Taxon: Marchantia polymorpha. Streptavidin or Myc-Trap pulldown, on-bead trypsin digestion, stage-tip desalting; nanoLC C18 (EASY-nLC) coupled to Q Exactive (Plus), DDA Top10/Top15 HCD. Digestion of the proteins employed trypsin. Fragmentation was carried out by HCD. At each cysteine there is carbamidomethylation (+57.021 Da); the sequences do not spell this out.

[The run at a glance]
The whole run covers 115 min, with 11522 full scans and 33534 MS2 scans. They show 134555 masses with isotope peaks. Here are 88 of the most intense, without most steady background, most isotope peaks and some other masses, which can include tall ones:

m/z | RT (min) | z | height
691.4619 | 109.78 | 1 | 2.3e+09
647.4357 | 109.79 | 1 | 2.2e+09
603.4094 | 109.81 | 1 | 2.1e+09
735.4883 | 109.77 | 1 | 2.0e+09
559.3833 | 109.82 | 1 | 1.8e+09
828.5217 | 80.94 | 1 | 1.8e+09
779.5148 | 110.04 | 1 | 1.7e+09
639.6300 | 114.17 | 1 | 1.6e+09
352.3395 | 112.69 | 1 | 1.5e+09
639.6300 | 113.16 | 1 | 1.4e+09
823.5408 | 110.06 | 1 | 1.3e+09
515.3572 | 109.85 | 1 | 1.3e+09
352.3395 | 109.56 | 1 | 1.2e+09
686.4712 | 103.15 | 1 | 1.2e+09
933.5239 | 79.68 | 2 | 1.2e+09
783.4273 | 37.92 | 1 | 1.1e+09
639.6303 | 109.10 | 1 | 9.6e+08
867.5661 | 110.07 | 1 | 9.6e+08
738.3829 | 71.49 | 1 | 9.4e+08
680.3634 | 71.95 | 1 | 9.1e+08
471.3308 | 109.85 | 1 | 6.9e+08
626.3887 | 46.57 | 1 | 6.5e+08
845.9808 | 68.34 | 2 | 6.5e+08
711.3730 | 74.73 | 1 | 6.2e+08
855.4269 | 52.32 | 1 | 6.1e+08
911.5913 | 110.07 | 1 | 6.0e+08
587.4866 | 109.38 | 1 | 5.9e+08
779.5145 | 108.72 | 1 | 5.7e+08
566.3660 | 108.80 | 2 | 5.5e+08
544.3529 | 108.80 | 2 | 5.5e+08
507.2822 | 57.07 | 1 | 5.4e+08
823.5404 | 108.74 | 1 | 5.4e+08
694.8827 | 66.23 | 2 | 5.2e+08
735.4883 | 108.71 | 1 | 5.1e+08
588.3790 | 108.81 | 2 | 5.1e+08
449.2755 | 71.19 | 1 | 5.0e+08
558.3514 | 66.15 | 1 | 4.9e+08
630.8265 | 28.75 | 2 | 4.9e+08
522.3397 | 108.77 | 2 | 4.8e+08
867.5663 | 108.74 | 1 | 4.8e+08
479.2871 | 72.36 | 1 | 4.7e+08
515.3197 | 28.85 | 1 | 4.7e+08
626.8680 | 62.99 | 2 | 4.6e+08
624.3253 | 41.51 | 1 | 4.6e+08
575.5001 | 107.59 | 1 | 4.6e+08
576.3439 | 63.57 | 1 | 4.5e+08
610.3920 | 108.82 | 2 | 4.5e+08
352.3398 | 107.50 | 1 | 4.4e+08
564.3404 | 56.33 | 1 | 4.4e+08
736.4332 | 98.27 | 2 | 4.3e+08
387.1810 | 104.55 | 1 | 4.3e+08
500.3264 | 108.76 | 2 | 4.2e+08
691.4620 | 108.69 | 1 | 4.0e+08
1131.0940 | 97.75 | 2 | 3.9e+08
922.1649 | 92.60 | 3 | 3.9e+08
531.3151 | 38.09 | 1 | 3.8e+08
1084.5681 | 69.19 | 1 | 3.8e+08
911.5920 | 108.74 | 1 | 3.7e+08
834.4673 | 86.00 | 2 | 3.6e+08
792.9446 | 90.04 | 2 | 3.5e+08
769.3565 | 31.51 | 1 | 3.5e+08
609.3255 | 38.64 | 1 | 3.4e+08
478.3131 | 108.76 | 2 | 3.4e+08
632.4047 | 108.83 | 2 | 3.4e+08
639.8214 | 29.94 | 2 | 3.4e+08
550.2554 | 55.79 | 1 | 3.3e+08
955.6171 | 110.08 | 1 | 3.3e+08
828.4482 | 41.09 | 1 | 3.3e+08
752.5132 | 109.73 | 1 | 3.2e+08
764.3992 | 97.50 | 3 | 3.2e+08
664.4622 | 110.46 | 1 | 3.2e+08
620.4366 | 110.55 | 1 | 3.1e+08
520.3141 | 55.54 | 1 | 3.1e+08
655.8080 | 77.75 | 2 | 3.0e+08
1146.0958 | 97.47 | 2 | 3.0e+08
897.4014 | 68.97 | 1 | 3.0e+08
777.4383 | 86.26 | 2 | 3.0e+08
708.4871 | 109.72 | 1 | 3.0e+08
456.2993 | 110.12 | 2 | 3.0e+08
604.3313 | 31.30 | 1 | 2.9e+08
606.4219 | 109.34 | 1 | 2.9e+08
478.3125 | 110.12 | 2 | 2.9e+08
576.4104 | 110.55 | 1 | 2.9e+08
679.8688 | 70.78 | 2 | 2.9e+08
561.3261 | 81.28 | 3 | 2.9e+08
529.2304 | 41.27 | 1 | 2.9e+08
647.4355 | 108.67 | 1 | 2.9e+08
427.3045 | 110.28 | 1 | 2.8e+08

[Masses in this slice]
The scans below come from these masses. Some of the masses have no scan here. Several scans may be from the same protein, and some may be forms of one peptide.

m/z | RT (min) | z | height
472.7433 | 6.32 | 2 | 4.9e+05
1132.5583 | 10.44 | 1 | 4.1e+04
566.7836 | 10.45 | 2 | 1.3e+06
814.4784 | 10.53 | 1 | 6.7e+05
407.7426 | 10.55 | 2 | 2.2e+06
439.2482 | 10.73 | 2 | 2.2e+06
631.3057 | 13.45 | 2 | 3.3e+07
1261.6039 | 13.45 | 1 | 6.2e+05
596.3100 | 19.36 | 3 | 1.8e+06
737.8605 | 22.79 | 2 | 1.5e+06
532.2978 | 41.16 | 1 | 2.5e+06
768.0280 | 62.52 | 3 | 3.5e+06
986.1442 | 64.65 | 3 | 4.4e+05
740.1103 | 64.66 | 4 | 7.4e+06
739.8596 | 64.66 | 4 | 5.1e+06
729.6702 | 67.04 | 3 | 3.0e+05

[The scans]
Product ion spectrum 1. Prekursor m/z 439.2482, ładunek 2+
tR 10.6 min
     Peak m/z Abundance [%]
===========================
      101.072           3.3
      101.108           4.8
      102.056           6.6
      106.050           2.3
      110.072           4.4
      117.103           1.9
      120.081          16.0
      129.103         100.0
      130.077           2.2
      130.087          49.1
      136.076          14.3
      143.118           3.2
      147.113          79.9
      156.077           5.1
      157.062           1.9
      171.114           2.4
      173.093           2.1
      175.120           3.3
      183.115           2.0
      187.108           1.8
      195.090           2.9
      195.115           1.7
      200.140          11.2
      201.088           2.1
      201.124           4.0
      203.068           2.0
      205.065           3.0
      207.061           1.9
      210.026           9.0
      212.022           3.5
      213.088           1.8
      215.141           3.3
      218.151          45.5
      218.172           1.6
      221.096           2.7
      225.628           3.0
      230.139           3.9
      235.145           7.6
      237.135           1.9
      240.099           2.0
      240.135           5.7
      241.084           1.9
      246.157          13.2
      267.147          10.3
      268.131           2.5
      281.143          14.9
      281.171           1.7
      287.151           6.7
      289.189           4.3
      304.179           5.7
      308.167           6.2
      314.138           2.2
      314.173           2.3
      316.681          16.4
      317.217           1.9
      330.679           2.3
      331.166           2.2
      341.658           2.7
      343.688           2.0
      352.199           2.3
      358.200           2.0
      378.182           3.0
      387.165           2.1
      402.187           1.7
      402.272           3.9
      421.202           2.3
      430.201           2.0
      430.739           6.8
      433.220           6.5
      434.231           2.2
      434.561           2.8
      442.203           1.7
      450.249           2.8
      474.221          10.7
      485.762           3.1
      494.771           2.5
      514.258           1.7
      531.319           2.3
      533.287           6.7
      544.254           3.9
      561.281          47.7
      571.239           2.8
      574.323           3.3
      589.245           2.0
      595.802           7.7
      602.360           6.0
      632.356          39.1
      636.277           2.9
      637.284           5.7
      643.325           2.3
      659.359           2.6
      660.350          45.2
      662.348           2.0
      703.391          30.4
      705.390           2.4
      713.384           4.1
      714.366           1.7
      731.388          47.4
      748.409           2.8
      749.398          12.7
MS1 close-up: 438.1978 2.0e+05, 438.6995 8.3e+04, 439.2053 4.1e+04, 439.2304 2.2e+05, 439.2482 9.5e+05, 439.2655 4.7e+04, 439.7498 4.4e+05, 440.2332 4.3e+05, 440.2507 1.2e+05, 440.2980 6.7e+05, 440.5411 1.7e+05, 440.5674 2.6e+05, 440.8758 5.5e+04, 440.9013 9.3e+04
Interpretation: FREQVAK (good)
Peak identities:
101.07 imm Q
101.11 imm K
102.06 imm E
120.08 imm F
129.10 y1-18
130.09 y1-17
143.12 VA-28 internal
147.11 y1
171.11 VA internal
200.14 y2-18
201.12 y2-17
218.15 y2
281.14 b4^2
287.15 b2-17
304.18 b2
317.22 y3
330.68 b5^2
430.74 parent-17^2
433.22 b3
533.29 a4
544.25 b4-17
561.28 b4
574.32 y5
632.36 a5
643.33 b5-17
660.35 b5
703.39 a6
713.38 b6-18
714.37 b6-17
731.39 b6

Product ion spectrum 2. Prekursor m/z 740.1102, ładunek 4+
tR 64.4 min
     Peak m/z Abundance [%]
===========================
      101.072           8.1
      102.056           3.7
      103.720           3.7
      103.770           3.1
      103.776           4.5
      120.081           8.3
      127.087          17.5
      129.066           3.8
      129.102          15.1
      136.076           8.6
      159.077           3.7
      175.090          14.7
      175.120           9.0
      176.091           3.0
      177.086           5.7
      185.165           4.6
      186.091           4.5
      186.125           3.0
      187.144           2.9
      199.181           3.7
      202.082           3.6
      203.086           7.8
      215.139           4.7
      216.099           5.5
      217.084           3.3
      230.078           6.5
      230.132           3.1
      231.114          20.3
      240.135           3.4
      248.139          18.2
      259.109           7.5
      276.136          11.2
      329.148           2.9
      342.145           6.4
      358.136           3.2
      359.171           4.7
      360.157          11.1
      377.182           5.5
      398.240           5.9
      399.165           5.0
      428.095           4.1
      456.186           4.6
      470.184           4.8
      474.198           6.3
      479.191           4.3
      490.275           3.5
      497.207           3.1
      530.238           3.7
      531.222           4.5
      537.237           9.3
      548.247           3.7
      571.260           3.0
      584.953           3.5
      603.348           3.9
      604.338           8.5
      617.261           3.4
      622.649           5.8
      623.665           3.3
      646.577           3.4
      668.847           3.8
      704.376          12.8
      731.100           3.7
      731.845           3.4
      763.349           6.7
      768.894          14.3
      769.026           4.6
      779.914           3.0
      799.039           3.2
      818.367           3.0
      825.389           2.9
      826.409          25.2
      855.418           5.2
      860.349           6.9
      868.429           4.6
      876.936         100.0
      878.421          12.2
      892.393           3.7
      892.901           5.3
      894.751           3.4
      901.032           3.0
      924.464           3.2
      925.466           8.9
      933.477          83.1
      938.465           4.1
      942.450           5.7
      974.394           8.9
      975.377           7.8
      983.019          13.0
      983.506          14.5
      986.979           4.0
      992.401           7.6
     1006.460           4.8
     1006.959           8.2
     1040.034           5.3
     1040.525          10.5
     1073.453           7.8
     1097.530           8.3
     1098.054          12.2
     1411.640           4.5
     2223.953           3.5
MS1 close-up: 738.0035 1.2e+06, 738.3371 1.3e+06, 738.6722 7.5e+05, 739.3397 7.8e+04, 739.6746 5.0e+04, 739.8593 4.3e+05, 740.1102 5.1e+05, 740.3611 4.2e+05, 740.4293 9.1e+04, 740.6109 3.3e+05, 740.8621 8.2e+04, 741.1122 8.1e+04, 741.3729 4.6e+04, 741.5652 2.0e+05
Interpretation: QFTGGGSQDNVITDEAELQRHQQLER via the M+1 peak (firm)
Peak identities:
101.07 a1
102.06 imm E
120.08 imm F
159.08 TG internal
175.12 y1
187.14 IT-28 internal
202.08 GGS internal
215.14 IT internal
216.10 SQ internal
217.08 TD internal
230.08 DN internal
248.14 a2
259.11 b2-17
276.14 b2
329.15 DNV internal
358.14 QDN internal
359.17 b3-18
360.16 b3-17
377.18 b3
474.20 b5-17
530.24 b6-18
531.22 b6-17
548.25 b6
584.95 y14^3
604.34 y9^2
617.26 b7-18
622.65 y15^3
668.85 y10^2
704.38 y11^2
763.35 b8
768.89 y12^2
826.41 y13^2
860.35 b9-18
868.43 y14-17^2
876.94 y14^2
924.46 y15-18^2
933.48 y15^2
974.39 b10-18
975.38 b10-17
983.02 y16^2
992.40 b10
1040.03 y17^2
1073.45 b11-18
1097.53 y18^2

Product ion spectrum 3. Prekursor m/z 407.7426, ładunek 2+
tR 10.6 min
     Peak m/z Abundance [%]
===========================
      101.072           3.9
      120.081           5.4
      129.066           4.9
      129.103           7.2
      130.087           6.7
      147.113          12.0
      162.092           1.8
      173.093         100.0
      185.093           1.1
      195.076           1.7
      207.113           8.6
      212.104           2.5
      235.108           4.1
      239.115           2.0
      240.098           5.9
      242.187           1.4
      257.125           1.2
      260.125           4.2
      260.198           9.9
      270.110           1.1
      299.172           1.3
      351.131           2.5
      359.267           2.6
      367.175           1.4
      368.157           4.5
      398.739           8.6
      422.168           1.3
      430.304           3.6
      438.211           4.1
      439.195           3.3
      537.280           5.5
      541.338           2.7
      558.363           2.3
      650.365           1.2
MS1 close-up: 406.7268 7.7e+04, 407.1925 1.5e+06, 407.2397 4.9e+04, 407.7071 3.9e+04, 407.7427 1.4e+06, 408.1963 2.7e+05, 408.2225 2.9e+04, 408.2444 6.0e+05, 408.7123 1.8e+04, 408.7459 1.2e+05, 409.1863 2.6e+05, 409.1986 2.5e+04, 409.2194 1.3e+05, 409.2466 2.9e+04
Interpretation: QQQAVLK (firm)
Peak identities:
101.07 a1
129.10 y1-18
130.09 y1-17
147.11 y1
239.12 b2-18
240.10 b2-17
242.19 y2-18
257.13 b2
260.20 y2
299.17 QAV internal
359.27 y3
367.18 b3-18
368.16 b3-17
398.74 parent-18^2
430.30 y4
438.21 b4-18
439.20 b4-17
537.28 b5-18
541.34 y5-17
558.36 y5
650.37 b6-18

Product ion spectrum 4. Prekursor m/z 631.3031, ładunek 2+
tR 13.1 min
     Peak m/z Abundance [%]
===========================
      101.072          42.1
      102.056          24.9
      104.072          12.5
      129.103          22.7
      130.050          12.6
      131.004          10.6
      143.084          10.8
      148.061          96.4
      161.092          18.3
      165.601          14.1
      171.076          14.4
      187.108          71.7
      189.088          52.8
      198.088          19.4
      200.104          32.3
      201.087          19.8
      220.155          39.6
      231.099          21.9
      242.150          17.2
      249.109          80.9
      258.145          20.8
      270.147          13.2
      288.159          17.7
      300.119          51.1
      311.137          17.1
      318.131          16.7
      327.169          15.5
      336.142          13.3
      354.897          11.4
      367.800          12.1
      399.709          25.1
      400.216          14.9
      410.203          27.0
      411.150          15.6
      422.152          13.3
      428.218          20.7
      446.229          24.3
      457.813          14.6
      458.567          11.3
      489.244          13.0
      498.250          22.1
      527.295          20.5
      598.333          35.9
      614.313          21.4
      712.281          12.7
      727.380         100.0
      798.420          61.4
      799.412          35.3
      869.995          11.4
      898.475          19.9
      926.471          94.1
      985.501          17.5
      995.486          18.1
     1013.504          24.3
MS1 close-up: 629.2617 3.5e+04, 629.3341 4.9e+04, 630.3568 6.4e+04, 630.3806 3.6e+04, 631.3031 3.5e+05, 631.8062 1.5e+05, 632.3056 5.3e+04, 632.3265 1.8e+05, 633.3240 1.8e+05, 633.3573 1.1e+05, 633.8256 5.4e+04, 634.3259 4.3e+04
Interpretation: LRQEAEAQSTE (firm)
Peak identities:
101.07 imm Q
102.06 imm E
130.05 y1-18
148.06 y1
161.09 ST-28 internal
171.08 ST-18 internal
189.09 ST internal
200.10 AQ internal
201.09 EA internal
231.10 y2-18
249.11 y2
318.13 y3-18
336.14 y3
399.71 b7^2
498.25 b9-18^2
527.30 b4
598.33 b5
727.38 b6
798.42 b7
898.48 a8
926.47 b8
995.49 b9-18
1013.50 b9

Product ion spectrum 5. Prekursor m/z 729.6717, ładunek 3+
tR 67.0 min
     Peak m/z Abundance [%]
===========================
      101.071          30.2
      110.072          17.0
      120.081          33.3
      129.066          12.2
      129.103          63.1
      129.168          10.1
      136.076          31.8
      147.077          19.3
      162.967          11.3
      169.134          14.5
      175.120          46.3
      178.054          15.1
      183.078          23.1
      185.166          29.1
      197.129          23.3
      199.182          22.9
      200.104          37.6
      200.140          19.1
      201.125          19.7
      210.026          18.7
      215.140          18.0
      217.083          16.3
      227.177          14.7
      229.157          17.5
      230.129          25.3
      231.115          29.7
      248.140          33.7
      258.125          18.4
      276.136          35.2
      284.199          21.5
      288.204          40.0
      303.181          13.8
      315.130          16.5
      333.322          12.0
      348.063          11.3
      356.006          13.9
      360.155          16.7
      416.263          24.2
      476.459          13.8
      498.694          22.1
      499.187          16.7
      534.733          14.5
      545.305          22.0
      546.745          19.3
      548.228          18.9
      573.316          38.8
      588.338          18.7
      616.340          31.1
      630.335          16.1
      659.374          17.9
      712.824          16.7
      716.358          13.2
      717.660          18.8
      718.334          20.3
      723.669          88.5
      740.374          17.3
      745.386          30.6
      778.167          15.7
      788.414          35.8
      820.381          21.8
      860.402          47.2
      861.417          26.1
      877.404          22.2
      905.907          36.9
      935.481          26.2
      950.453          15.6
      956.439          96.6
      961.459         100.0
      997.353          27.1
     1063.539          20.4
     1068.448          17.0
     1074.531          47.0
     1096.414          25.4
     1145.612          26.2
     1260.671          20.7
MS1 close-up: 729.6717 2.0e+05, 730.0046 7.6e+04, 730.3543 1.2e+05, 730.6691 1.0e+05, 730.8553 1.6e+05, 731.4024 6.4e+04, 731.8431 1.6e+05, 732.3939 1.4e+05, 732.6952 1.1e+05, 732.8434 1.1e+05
Interpretation: QFTGGGSQDNVITDEAELQR + a sodium ion in place of a proton (+21.982 Da) (site open) (good)
Peak identities:
101.07 a1
120.08 imm F
175.12 y1
197.13 IT-18 internal
215.14 IT internal
217.08 TD internal
248.14 a2
258.13 b2-18
276.14 b2
303.18 y2
360.16 b3-17
416.26 y3
545.31 y4
616.34 y5
712.82 y12^2
723.67 parent-18^3
745.39 y6
820.38 y14^2
860.40 y7
877.40 y16^2
905.91 y17^2
956.44 y18^2
961.46 y8
997.35 b10-17
1074.53 y9
1096.41 b11-17

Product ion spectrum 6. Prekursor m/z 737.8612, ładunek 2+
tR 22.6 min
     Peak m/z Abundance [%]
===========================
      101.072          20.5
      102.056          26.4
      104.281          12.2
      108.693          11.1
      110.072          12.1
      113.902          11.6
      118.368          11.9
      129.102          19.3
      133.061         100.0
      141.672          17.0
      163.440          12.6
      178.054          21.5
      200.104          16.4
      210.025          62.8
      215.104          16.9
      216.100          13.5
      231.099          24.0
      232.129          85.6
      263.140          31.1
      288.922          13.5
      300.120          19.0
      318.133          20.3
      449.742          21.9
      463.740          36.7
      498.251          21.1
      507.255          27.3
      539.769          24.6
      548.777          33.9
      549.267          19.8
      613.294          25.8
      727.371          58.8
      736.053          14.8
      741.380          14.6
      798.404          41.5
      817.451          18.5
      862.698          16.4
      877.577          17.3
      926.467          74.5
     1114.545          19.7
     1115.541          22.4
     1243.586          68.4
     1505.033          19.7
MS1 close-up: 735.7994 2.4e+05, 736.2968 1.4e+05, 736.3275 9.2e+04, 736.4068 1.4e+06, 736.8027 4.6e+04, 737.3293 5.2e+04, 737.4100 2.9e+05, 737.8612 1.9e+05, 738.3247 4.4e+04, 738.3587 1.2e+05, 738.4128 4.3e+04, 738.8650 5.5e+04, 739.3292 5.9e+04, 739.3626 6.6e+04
Relative to scan 4, this peptide measures about 213.12 Da heavier. The peaks in common include that scan's b6, b7 and b8.
Interpretation: LRQEAEAQSTEVN (firm)
Peak identities:
101.07 imm Q
102.06 imm E
133.06 y1
200.10 AQ internal
215.10 y2-17
231.10 TE internal
232.13 y2
463.74 b8^2
498.25 b9-18^2
507.26 b9^2
548.78 b10-18^2
549.27 b10-17^2
613.29 b11-18^2
727.37 b6
798.40 b7
926.47 b8
1114.55 b10
1115.54 b10 isotope
1243.59 b11

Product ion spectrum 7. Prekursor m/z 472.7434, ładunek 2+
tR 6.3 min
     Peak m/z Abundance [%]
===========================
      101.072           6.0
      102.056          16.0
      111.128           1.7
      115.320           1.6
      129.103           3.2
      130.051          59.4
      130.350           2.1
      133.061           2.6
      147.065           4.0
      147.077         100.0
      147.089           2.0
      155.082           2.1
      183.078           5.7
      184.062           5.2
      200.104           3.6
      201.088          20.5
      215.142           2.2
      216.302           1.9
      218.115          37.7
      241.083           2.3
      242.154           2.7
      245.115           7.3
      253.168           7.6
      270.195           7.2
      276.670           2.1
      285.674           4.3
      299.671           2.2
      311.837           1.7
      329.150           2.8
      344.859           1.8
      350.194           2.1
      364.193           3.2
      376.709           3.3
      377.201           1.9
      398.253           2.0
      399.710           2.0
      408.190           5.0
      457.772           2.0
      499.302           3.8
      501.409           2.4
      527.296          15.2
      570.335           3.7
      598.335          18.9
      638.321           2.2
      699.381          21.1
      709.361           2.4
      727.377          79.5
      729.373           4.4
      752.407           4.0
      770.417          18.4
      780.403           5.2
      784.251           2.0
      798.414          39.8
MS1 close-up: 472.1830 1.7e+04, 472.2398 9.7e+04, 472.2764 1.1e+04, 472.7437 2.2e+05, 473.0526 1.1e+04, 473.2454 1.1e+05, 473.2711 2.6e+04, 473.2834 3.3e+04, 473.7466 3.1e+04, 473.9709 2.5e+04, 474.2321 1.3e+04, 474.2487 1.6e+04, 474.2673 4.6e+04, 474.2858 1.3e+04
Relative to scan 4, the neutral mass is about 317.12 Da lighter. Recurring here: scan 4's b4, b5, b6, b7 and b7^2.
Interpretation: LRQEAEAQ (firm)
Peak identities:
101.07 imm Q
102.06 imm E
130.05 y1-17
147.08 y1
200.10 y2-18
201.09 y2-17
218.12 y2
253.17 b2-17
270.20 b2
299.67 b5^2
329.15 y3-18
364.19 b6^2
398.25 b3
399.71 b7^2
499.30 a4
527.30 b4
570.34 a5
598.34 b5
699.38 a6
709.36 b6-18
727.38 b6
770.42 a7
780.40 b7-18
798.41 b7

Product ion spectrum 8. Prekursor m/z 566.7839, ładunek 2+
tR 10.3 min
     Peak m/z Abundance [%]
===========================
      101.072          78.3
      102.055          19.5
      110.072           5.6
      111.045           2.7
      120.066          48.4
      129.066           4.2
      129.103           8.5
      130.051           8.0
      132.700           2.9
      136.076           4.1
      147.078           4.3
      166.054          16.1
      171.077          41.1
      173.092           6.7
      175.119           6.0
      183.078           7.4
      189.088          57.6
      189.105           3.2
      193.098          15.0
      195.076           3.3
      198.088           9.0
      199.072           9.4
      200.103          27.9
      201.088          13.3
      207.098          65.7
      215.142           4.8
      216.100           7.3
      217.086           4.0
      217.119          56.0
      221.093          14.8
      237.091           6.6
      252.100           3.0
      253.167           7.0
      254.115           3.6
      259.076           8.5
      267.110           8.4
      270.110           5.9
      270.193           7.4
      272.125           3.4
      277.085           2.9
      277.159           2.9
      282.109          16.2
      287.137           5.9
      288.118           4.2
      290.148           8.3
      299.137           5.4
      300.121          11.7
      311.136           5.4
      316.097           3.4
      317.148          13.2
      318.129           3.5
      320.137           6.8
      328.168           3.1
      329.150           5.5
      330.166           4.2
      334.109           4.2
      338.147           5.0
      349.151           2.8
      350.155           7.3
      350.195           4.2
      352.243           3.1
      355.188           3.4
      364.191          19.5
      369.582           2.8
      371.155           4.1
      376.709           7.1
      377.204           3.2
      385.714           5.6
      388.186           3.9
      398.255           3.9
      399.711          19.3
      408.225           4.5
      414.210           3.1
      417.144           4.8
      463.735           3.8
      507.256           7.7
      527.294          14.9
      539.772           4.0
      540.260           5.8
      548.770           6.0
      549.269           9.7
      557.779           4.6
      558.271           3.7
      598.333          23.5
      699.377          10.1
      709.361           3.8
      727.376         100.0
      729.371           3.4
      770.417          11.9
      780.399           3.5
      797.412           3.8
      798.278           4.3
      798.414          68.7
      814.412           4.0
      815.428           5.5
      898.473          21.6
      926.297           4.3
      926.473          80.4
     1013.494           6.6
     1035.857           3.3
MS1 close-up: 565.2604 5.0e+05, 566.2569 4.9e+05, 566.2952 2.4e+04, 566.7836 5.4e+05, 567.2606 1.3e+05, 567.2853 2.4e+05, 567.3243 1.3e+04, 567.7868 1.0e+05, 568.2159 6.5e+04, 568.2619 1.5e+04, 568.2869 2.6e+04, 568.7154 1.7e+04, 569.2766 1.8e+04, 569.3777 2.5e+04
Relative to scan 4, the neutral mass is about 129.04 Da lighter. Shared peaks include scan 4's b4, b5, b6, b7, b7^2 and b8. Moved by the same mass: that scan's y2 to 120.07 (y1 here), y3 to 207.10 (y2 here).
Interpretation: LRQEAEAQST (firm)
Peak identities:
101.07 imm Q
102.06 y1-18
120.07 y1
173.09 EA-28 internal
183.08 EA-18 internal
189.09 y2-18
198.09 QS-18 internal
200.10 AQ internal
201.09 EA internal
207.10 y2
216.10 QS internal
253.17 b2-17
254.12 AEA-18 internal
270.19 b2
272.13 AEA internal
287.14 AQS internal
311.14 QEA-18 internal
317.15 y3-18
318.13 y3-17
329.15 QEA internal
355.19 b6-18^2
364.19 b6^2
388.19 y4-18
398.26 b3
399.71 b7^2
414.21 RQE internal
507.26 b9^2
527.29 b4
557.78 parent-18^2
558.27 parent-17^2
598.33 b5
699.38 a6
709.36 b6-18
727.38 b6
770.42 a7
780.40 b7-18
798.41 b7
898.47 a8
926.47 b8

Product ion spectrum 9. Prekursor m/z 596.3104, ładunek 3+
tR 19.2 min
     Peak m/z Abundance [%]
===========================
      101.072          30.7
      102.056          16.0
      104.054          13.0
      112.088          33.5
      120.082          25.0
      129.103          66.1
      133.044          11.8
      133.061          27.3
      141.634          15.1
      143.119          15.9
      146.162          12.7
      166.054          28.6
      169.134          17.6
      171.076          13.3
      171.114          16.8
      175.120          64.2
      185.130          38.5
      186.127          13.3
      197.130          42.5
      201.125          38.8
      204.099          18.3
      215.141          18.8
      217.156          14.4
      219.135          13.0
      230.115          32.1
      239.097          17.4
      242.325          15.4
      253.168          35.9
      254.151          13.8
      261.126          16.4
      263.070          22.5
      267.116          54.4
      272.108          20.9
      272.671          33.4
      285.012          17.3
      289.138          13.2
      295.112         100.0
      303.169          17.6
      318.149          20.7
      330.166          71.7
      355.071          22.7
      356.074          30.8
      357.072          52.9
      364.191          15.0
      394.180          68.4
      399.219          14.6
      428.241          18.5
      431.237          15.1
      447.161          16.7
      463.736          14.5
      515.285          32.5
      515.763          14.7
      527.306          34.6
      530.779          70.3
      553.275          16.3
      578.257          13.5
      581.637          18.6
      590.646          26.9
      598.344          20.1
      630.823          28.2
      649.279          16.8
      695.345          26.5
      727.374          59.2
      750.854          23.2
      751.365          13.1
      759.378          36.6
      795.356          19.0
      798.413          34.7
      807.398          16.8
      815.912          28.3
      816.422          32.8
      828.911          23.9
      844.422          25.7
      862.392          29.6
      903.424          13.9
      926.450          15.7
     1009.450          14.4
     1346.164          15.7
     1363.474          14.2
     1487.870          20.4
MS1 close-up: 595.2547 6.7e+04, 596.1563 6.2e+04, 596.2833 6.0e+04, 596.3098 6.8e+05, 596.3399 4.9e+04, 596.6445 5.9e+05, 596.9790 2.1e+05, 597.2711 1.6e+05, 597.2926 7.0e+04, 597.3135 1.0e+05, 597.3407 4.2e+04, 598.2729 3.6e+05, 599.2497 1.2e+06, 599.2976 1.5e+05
Compared with scan 6, the neutral mass is about 312.20 Da heavier. Shared peaks include scan 6's b6, b7 and b8^2.
Interpretation: LRQEAEAQSTEVNRR (firm)
Peak identities:
101.07 imm Q
102.06 imm E
112.09 imm R-17
175.12 y1
253.17 b2-17
272.67 y4^2
330.17 TEV internal
364.19 b6^2
428.24 y3-17
431.24 y7^2
463.74 b8^2
527.31 y4-17
530.78 y9^2
590.65 parent-17^3
630.82 y11^2
695.35 y12^2
727.37 b6
750.85 y13-17^2
759.38 y13^2
798.41 b7
828.91 y14-17^2
844.42 y7-17

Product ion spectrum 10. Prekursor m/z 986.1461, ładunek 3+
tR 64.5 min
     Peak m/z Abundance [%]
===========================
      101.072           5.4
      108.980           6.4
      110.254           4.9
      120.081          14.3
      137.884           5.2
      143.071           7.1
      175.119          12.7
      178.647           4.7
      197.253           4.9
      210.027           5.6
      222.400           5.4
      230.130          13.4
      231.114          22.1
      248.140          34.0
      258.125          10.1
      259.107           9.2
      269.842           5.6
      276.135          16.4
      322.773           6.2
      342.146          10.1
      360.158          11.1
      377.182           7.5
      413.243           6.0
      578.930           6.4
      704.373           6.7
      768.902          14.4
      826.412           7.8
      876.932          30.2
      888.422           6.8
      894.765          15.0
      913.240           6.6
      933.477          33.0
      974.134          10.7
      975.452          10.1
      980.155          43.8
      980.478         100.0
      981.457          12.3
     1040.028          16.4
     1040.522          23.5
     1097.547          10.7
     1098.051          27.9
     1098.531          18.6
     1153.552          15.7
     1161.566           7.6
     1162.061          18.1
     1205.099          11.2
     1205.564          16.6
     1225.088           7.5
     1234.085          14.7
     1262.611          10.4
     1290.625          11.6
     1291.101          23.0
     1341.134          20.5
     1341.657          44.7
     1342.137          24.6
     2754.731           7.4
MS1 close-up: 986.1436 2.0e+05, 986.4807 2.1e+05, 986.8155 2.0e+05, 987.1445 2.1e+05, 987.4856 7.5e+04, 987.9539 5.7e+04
Against scan 5, the neutral mass is about 769.42 Da heavier. The peaks in common include scan 5's b2 and y1. Shifted by that mass, divided by the ion's charge: that scan's y12^2 to 1097.55 (y18^2 here), y14^2 to 1205.10 (y20^2 here), y17^2 to 1290.63 (y23^2 here), y18^2 to 1341.13 (y24^2 here).
Interpretation: QFTGGGSQDNVITDEAELQRHQQLER (good)
Peak identities:
101.07 a1
120.08 imm F
175.12 y1
248.14 a2
258.13 b2-18
259.11 b2-17
276.14 b2
360.16 b3-17
377.18 b3
704.37 y11^2
768.90 y12^2
826.41 y13^2
876.93 y14^2
933.48 y15^2
980.16 parent-18^3
980.48 parent-17^3
1040.03 y17^2
1040.52 y17^2 isotope
1097.55 y18^2
1161.57 y19^2
1162.06 y19^2 isotope
1205.10 y20^2
1225.09 y21-17^2
1290.63 y23^2
1341.13 y24^2

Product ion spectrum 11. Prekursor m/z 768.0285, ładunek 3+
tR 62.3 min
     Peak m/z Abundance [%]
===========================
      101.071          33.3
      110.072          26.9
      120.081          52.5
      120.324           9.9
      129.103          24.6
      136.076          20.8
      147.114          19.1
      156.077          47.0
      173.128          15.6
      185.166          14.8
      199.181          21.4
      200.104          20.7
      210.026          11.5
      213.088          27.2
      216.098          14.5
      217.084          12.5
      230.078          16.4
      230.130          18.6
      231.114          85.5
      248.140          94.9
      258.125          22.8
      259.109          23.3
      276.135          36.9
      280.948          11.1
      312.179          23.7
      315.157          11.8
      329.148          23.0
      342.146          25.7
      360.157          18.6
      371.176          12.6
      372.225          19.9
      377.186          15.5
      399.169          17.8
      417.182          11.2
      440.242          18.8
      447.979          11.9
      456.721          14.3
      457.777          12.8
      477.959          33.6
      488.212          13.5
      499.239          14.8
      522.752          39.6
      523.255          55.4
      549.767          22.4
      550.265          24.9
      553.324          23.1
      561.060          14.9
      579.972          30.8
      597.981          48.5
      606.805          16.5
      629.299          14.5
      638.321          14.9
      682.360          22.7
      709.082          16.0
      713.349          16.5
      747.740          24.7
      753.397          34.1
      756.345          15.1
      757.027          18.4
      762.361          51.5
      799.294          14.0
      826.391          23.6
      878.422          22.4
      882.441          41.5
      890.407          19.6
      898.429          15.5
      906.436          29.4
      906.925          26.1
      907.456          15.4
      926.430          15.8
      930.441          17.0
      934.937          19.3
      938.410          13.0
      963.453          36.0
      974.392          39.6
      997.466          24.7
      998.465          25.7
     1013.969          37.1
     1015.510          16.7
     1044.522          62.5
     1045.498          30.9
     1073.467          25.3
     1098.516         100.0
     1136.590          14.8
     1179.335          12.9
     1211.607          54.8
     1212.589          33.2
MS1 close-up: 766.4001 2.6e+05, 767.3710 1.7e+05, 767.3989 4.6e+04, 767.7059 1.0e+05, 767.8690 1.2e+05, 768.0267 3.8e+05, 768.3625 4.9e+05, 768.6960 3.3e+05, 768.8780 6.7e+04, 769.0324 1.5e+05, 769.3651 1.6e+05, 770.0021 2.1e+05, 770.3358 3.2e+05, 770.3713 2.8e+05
Relative to scan 10, the neutral mass is about 654.35 Da lighter. The peaks in common include that scan's b2 and b3. Moved by the same mass, divided by the ion's charge: that scan's y13^2 to 499.24 (y8^2 here), y14^2 to 549.77 (y9^2 here), y23^2 to 963.45 (y18^2 here), y24^2 to 1013.97 (y19^2 here).
Interpretation: QFTGGGSQDNVITDEAELQRH (firm)
Peak identities:
101.07 a1
110.07 imm H
120.08 imm F
156.08 y1
216.10 SQ internal
217.08 TD internal
230.08 DN internal
248.14 a2
258.13 b2-18
259.11 b2-17
276.14 b2
312.18 y2
329.15 DNV internal
360.16 b3-17
377.19 b3
417.18 b4-17
440.24 y3
499.24 y8^2
549.77 y9^2
550.27 y9^2 isotope
553.32 y4
682.36 y5
753.40 y6
762.36 parent-17^3
882.44 y7
906.44 y16^2
926.43 y17-17^2
934.94 y17^2
963.45 y18^2
974.39 b10-18
997.47 y8
998.47 y8 isotope
1013.97 y19^2
1073.47 b11-18
1098.52 y9
1211.61 y10

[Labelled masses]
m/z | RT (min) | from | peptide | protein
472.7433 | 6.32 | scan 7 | LRQEAEAQ | SH3 domain-containing protein (A0AAF6C106)
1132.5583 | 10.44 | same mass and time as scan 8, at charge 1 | LRQEAEAQST | SH3 domain-containing protein (A0AAF6C106)
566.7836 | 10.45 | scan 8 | LRQEAEAQST | SH3 domain-containing protein (A0AAF6C106)
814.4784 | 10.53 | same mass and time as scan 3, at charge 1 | QQQAVLK | SH3 domain-containing protein (A0AAF6C106)
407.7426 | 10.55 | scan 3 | QQQAVLK | SH3 domain-containing protein (A0AAF6C106)
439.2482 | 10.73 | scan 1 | FREQVAK | SH3 domain-containing protein (A0AAF6C106)
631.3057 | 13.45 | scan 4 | LRQEAEAQSTE | SH3 domain-containing protein (A0AAF6C106)
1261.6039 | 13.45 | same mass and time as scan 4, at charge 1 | LRQEAEAQSTE | SH3 domain-containing protein (A0AAF6C106)
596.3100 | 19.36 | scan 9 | LRQEAEAQSTEVNRR | SH3 domain-containing protein (A0AAF6C106)
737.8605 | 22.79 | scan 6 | LRQEAEAQSTEVN | SH3 domain-containing protein (A0AAF6C106)
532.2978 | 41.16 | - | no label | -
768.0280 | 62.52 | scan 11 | QFTGGGSQDNVITDEAELQRH | SH3 domain-containing protein (A0AAF6C106)
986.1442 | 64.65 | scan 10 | QFTGGGSQDNVITDEAELQRHQQLER | SH3 domain-containing protein (A0AAF6C106)
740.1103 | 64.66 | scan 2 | QFTGGGSQDNVITDEAELQRHQQLER via the M+1 peak | SH3 domain-containing protein (A0AAF6C106)
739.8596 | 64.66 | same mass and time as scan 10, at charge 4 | QFTGGGSQDNVITDEAELQRHQQLER | SH3 domain-containing protein (A0AAF6C106)
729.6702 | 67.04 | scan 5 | QFTGGGSQDNVITDEAELQR, carrying a sodium ion in place of a proton (+21.982 Da) at an undetermined site | SH3 domain-containing protein (A0AAF6C106)

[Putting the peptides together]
- Scans 1, 2, 3, 4, 5, 6, 7, 8, 9, 10 and 11: 10 peptides of SH3 domain-containing protein (Mp_7g18190, A0AAF6C106). These scans cover residues 11-50 and 159-173 of its 383 residues.